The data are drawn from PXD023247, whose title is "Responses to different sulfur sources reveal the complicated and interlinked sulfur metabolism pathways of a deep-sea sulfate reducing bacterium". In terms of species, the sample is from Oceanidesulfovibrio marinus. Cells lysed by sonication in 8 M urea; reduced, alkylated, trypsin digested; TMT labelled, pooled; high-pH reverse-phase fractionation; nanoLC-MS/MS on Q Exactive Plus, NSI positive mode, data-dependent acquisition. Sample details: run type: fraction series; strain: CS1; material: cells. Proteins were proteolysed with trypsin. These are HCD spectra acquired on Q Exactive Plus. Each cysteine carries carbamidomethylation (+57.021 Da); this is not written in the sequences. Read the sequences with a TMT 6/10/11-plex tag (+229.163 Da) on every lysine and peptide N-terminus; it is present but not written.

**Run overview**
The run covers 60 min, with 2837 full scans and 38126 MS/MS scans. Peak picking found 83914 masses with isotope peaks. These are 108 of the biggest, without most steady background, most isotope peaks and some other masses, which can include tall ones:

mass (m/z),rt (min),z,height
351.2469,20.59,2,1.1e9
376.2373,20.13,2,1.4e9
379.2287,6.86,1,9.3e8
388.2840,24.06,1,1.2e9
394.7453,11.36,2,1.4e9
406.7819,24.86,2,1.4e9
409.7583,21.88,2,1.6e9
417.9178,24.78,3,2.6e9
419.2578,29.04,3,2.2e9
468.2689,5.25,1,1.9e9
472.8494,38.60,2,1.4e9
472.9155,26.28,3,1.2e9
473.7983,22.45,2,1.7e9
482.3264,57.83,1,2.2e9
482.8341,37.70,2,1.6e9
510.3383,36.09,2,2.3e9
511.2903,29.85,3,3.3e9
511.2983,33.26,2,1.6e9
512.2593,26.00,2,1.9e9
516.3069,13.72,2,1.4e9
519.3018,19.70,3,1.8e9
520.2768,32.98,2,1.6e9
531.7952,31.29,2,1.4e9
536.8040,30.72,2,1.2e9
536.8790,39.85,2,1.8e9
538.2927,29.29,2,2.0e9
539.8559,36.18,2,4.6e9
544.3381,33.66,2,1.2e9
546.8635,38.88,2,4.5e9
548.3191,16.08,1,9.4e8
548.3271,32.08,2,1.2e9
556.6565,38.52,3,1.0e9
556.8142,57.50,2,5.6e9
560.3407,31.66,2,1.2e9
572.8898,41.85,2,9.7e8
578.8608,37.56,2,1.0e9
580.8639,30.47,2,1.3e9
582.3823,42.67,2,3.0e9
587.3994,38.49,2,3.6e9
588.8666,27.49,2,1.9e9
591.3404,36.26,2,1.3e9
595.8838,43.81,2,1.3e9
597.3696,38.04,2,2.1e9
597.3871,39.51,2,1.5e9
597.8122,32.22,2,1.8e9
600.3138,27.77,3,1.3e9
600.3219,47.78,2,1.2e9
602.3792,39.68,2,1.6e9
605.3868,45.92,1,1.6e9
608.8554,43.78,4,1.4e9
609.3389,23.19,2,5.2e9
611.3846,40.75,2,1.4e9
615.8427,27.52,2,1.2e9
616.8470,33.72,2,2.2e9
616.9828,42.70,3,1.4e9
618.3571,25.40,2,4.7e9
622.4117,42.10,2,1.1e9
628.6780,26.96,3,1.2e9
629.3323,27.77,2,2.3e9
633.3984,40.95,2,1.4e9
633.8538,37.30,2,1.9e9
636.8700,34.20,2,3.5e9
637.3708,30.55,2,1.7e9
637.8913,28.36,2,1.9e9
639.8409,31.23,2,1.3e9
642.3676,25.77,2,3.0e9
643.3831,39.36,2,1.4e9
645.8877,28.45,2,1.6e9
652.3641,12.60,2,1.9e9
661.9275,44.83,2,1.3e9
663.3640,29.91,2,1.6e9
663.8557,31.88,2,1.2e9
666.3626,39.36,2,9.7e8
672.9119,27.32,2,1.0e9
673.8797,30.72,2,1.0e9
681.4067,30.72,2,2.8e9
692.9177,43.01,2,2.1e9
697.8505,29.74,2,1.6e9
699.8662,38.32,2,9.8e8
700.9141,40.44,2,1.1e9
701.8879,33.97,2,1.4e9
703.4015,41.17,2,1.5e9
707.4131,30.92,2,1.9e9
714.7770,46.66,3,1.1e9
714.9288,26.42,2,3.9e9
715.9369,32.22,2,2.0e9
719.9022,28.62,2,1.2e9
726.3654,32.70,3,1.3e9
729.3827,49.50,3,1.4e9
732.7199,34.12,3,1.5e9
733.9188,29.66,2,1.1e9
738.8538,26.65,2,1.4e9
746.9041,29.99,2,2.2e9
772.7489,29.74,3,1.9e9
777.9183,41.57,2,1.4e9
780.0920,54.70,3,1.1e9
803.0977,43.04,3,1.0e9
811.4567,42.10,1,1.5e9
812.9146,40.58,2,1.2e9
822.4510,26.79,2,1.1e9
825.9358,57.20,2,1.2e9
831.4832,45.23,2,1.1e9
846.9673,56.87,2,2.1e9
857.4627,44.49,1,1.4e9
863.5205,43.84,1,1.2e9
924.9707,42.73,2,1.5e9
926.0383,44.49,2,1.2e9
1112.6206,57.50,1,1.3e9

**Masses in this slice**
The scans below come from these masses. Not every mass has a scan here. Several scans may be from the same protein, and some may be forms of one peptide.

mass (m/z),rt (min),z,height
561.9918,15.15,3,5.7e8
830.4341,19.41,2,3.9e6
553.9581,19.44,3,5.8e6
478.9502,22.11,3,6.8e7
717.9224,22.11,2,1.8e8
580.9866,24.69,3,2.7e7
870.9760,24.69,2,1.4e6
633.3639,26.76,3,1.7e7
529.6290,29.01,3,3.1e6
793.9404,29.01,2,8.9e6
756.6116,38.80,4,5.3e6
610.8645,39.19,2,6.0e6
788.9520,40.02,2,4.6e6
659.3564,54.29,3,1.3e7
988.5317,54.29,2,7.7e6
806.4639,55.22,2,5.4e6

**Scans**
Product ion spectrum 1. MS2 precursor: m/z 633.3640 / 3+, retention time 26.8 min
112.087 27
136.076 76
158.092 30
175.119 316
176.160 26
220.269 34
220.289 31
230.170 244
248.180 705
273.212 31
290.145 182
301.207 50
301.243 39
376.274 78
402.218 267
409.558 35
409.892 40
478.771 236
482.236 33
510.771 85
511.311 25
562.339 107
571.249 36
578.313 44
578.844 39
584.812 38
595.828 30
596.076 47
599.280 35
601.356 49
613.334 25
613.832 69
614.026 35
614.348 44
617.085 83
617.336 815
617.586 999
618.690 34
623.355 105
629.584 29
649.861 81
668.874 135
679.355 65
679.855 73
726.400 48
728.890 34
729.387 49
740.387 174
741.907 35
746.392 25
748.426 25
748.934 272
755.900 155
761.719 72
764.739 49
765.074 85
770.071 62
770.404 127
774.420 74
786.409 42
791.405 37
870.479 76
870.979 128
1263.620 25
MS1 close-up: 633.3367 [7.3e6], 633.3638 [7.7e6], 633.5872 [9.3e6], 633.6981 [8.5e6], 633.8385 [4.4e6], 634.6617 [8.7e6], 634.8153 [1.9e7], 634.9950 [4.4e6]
Fragment ions:
* 376.274 = y1
* 562.339 = y3
* 774.420 = y5
* 748.934 = y12(2+)
* 402.218 = b2
* 668.874 = b11(2+)
* 112.087 = immonium R-17
* 230.170 = intact tag
First choice: GDPVLTGVRPDGEK
ID confidence: 90%
Other candidates: -

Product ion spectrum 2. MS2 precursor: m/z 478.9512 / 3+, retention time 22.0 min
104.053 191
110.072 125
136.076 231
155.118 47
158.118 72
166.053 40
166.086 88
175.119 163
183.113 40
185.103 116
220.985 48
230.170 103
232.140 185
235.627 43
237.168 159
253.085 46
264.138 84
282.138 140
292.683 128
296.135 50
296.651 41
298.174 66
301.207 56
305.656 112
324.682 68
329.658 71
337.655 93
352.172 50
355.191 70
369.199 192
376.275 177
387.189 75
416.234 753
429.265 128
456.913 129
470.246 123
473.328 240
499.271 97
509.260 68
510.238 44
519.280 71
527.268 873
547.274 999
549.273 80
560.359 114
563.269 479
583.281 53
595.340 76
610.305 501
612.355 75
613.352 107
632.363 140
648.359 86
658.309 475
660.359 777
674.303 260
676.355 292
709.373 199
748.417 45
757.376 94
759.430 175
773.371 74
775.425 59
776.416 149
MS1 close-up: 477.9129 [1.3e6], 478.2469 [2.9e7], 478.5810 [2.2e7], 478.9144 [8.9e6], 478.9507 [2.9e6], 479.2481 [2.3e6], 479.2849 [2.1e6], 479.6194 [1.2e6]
Fragment ions:
* 376.275 = y1
* 473.328 = y2
* 237.168 = y2(2+)
* 560.359 = y3
* 301.207 = b1
* 429.265 = b2
* 613.352 = b4
* 776.416 = b5
* 595.340 = b4-18
* 748.417 = a5
* 136.076 = immonium Y
* 230.170 = intact tag
First choice: AQPSYVSPK
ID confidence: 90%
Other candidates: -
Likely co-fragmented peptide: ADMIVM[Oxidation]GTHGR, charge 3, m/z 478.24; its peaks: y1 175.119, y2 232.140, y3 369.199, b2 416.234, y4 470.246, y5 527.268, b3 547.274, b4 660.359, y6 674.303, b5 759.430, y7 773.371

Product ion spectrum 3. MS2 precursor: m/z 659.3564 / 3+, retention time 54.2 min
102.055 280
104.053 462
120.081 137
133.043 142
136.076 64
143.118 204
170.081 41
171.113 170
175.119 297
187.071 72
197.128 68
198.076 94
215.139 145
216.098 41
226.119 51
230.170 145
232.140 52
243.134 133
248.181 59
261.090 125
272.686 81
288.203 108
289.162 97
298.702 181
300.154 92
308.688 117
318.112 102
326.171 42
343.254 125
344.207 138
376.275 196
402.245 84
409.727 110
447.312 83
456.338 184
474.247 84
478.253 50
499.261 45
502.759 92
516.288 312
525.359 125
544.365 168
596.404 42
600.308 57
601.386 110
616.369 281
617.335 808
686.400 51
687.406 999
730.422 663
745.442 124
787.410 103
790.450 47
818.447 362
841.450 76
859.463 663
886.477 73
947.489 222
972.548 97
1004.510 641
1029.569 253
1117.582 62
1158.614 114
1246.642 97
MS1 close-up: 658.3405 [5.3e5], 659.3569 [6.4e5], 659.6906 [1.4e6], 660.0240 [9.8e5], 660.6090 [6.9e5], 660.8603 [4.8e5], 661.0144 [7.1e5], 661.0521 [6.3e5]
Fragment ions:
* 175.119 = y1
* 288.203 = y2
* 402.245 = y3
* 516.288 = y4
* 617.335 = y5
* 730.422 = y6
* 859.463 = y7
* 972.548 = y8
* 1029.569 = y9
* 1158.614 = y10
* 343.254 = b1
* 456.338 = b2
* 616.369 = b3
* 687.406 = b4
* 818.447 = b5
* 947.489 = b6
* 1004.510 = b7
* 1246.642 = b9
* 499.261 = y4-17
* 600.308 = y5-17
* 841.450 = y7-18
* 790.450 = a5
* 143.118 = internal GL-28
* 171.113 = internal GL
* 187.071 = internal EG
* 197.128 = internal IT-18
* 215.139 = internal IT
* 216.098 = internal TN
* 243.134 = internal LE
* 261.090 = internal ME
* 300.154 = internal EGL
* 318.112 = internal MEG
* 102.055 = immonium E
* 104.053 = immonium M
* 133.043 = immonium C(cam)
* 230.170 = intact tag
First choice: LICAMEGLEITNNLR
ID confidence: 99%
Other candidates: -

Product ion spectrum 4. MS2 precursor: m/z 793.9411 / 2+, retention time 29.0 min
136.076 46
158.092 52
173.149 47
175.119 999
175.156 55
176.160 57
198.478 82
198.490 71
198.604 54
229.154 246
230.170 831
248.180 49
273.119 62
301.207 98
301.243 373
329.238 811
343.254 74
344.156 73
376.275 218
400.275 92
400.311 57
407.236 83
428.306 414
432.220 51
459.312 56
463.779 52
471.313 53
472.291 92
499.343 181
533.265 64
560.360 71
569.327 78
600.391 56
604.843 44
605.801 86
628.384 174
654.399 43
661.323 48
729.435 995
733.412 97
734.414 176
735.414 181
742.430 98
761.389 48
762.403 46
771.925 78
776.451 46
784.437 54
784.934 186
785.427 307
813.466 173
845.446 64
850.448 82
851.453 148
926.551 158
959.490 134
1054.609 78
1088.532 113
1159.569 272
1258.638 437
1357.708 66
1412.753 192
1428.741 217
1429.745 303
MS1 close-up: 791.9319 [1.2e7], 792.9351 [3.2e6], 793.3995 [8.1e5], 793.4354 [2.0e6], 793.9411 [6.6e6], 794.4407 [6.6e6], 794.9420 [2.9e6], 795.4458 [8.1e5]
Fragment ions:
* 175.119 = y1
* 432.220 = y4
* 533.265 = y5
* 661.323 = y6
* 845.446 = y8
* 959.490 = y9
* 1088.532 = y10
* 1159.569 = y11
* 1258.638 = y12
* 329.238 = b1
* 428.306 = b2
* 499.343 = b3
* 628.384 = b4
* 742.430 = b5
* 813.466 = b6
* 926.551 = b7
* 1054.609 = b8
* 1412.753 = b12
* 158.092 = y1-17
* 273.119 = y2-17
* 344.156 = y3-17
* 301.243 = a1
* 400.311 = a2
* 600.391 = a4
* 784.934 = parent-18(2+)
* 785.427 = parent-17(2+)
* 230.170 = intact tag
First choice: VVAENALQTAADR
ID confidence: 99%
Other candidates: -

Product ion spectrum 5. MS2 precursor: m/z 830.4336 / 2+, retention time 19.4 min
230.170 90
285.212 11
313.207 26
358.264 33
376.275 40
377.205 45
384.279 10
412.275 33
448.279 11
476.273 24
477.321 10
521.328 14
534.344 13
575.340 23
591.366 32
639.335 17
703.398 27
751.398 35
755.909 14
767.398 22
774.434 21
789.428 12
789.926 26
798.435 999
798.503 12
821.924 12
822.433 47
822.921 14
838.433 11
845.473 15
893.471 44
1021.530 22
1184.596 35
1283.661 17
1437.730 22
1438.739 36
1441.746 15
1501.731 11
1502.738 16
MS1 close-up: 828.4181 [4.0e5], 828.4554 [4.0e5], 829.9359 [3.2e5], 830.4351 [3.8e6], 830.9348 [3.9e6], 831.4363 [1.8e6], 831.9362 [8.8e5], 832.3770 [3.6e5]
Fragment ions:
* 376.275 = y1
* 477.321 = y2
* 534.344 = y3
* 591.366 = y4
* 751.398 = y5
* 822.433 = y6
* 893.471 = y7
* 1021.530 = y8
* 1184.596 = y9
* 1283.661 = y10
* 377.205 = b1
* 476.273 = b2
* 639.335 = b3
* 767.398 = b4
* 838.433 = b5
* 358.264 = y1-18
* 412.275 = b2-64
* 575.340 = b3-64
* 703.398 = b4-64
* 774.434 = b5-64
* 845.473 = b6-64
* 448.279 = a2
* 798.435 = parent-64(2+)
* 821.924 = parent-17(2+)
* 230.170 = intact tag
First choice: M[Oxidation]VYQAACGGTK
ID confidence: 99%
Other candidates: -

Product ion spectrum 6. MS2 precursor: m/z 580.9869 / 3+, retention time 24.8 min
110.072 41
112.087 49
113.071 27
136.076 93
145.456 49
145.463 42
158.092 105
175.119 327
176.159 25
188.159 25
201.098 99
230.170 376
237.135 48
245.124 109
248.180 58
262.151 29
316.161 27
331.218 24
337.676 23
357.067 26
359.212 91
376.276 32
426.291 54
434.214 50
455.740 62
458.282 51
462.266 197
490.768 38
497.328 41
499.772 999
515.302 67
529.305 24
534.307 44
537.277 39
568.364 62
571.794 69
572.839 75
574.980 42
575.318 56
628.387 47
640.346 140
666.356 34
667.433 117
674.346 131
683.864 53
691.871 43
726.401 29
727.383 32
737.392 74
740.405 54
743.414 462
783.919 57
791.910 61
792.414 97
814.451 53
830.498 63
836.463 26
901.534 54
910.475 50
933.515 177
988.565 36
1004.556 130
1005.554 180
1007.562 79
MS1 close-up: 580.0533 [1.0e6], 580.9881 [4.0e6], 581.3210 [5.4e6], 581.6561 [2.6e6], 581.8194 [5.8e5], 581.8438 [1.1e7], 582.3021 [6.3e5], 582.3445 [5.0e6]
Fragment ions:
* 175.119 = y1
* 262.151 = y2
* 462.266 = y4
* 674.346 = y6
* 337.676 = y6(2+)
* 499.772 = y9(2+)
* 691.871 = y13(2+)
* 359.212 = b1
* 458.282 = b2
* 515.302 = b3
* 628.387 = b4
* 743.414 = b5
* 814.451 = b6
* 534.307 = b8(2+)
* 640.346 = b10(2+)
* 683.864 = b11(2+)
* 740.405 = b12(2+)
* 783.919 = b13(2+)
* 158.092 = y1-17
* 245.124 = y2-17
* 910.475 = y8-17
* 455.740 = y8-17(2+)
* 490.768 = y9-18(2+)
* 331.218 = a1
* 574.980 = parent-18(3+)
* 666.356 = internal PRPDSI
* 112.087 = immonium R-17
* 230.170 = intact tag
* 575.318 = parent-18(3+) isotope
First choice: EVGIDAPRPDSISR
ID confidence: 99%
Other candidates: -

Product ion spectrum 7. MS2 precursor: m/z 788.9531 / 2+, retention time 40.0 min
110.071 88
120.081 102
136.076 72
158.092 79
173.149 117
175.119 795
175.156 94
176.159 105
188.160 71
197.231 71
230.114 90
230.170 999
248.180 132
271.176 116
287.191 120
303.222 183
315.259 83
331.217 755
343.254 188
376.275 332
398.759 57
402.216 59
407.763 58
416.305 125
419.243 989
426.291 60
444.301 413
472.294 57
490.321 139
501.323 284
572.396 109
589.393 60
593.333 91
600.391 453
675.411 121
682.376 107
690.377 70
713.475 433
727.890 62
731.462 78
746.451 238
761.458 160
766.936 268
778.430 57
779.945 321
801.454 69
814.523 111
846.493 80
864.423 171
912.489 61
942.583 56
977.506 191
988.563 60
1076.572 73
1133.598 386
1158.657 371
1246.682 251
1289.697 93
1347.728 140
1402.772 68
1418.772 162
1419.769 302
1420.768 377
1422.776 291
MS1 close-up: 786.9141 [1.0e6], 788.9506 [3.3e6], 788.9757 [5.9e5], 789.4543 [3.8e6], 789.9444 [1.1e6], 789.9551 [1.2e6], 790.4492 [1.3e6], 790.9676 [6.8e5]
Fragment ions:
* 175.119 = y1
* 419.243 = y3
* 864.423 = y7
* 977.506 = y8
* 1076.572 = y9
* 1133.598 = y10
* 1246.682 = y11
* 331.217 = b1
* 444.301 = b2
* 501.323 = b3
* 600.391 = b4
* 713.475 = b5
* 814.523 = b6
* 942.583 = b7
* 1158.657 = b9
* 1289.697 = b10
* 1402.772 = b11
* 158.092 = y1-17
* 271.176 = y2-17
* 402.216 = y3-17
* 426.291 = b2-18
* 303.222 = a1
* 416.305 = a2
* 572.396 = a4
* 779.945 = parent-18(2+)
* 230.114 = internal TQ
* 230.170 = intact tag
First choice: TIGVITQTDMIR
ID confidence: 99%
Other candidates: -

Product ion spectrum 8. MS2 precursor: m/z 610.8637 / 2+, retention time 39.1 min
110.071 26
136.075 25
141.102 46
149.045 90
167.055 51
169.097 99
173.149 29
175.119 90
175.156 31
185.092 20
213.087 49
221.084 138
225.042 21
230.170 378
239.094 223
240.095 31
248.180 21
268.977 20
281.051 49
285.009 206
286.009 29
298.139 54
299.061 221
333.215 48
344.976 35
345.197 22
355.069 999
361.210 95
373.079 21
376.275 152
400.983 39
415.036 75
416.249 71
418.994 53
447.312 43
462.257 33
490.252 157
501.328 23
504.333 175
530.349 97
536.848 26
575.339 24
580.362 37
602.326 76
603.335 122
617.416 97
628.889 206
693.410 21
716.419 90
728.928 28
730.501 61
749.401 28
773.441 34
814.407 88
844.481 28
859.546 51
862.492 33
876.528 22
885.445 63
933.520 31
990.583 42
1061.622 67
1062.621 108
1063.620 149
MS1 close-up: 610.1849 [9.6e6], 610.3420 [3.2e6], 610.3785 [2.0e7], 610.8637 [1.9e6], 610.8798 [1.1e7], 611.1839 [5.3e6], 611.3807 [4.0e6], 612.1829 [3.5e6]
Fragment ions:
* 175.119 = y1
* 876.528 = y7
* 345.197 = b1
* 749.401 = b4
* 862.492 = b5
* 933.520 = b6
* 844.481 = b5-18
* 136.075 = immonium Y
* 230.170 = intact tag
First choice: DQLYLALR
ID confidence: 90%
Other candidates: -
Likely co-fragmented peptide: MELLGAK, charge 2, m/z 610.38; its peaks: y1 376.275, y2 447.312, b2 490.252, y3 504.333, b3 603.335, y4 617.416, b4 716.419, y5 730.501, b5 773.441, y6 859.546

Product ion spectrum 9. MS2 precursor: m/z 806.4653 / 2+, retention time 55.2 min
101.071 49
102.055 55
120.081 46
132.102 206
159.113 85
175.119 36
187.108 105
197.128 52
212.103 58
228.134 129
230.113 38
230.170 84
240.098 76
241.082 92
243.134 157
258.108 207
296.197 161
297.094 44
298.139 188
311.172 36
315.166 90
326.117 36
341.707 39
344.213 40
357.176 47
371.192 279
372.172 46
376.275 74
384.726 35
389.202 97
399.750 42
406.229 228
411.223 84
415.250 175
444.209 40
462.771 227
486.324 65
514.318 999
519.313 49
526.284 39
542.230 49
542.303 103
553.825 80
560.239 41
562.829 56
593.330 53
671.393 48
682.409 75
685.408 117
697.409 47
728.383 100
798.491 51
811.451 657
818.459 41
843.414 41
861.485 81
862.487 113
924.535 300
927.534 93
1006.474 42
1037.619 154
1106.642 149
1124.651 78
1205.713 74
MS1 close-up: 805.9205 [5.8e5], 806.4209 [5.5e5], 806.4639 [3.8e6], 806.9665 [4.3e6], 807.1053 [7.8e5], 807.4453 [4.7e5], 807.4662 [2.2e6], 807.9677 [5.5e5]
Fragment ions:
* 132.102 = y1
* 389.202 = y3
* 344.213 = b1
* 415.250 = b2
* 514.318 = b3
* 682.409 = b5
* 811.451 = b6
* 924.535 = b7
* 1037.619 = b8
* 1124.651 = b9
* 243.134 = y2-18
* 371.192 = y3-18
* 372.172 = y3-17
* 1106.642 = b9-18
* 1205.713 = b10-18
* 486.324 = a3
* 159.113 = internal SV-28
* 187.108 = internal SV
* 197.128 = internal VP
* 228.134 = internal VQ
* 230.113 = internal QE-28
* 240.098 = internal QE-18
* 258.108 = internal QE
* 298.139 = internal PAE
* 315.166 = internal SVQ
* 357.176 = internal VQE
* 411.223 = internal PAEL
* 444.209 = internal SVQE
* 101.071 = immonium Q
* 102.055 = immonium E
* 230.170 = intact tag
First choice: NAVPAELLSVQEL
ID confidence: 99%
Other candidates: -

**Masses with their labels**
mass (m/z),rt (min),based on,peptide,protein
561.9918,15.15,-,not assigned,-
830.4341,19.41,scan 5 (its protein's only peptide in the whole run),M[Oxidation]VYQAACGGTK,Dienelactone hydrolase domain-containing protein (A0ABX6NKX3) (rests on one peptide)
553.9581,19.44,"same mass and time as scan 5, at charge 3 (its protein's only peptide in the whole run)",M[Oxidation]VYQAACGGTK,Dienelactone hydrolase domain-containing protein (A0ABX6NKX3) (rests on one peptide)
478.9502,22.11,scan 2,AQPSYVSPK,Leucine-binding protein domain-containing protein (A0A6P1ZKE0)
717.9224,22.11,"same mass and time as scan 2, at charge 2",AQPSYVSPK,Leucine-binding protein domain-containing protein (A0A6P1ZKE0)
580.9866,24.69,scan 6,EVGIDAPRPDSISR,YhaN AAA domain-containing protein (A0ABX6NFP3)
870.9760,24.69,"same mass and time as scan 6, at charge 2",EVGIDAPRPDSISR,YhaN AAA domain-containing protein (A0ABX6NFP3)
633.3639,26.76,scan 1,GDPVLTGVRPDGEK,YhaN AAA domain-containing protein (A0ABX6NFP3)
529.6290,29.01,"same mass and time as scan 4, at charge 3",VVAENALQTAADR,YhaN AAA domain-containing protein (A0ABX6NFP3)
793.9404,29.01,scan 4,VVAENALQTAADR,YhaN AAA domain-containing protein (A0ABX6NFP3)
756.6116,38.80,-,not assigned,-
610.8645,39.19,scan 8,DQLYLALR,YhaN AAA domain-containing protein (A0ABX6NFP3)
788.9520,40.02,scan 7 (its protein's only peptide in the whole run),TIGVITQTDMIR,Diguanylate cyclase (A0ABX6NE13) (rests on one peptide)
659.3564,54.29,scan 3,LICAMEGLEITNNLR,Leucine-binding protein domain-containing protein (A0A6P1ZKE0)
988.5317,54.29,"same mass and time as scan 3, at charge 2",LICAMEGLEITNNLR,Leucine-binding protein domain-containing protein (A0A6P1ZKE0)
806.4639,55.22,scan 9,NAVPAELLSVQEL,YhaN AAA domain-containing protein (A0ABX6NFP3)

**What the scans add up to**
- Scans 1, 4, 6, 8 and 9: 5 peptides of YhaN AAA domain-containing protein (E8L03_10990, A0ABX6NFP3). These scans cover residues 481-493, 783-796, 1288-1301, 1313-1320 and 1381-1393 of its 1393 residues.
- Scans 2 and 3: 2 peptides of Leucine-binding protein domain-containing protein (DQK91_05260, A0A6P1ZKE0). These scans cover residues 359-382 of its 433 residues.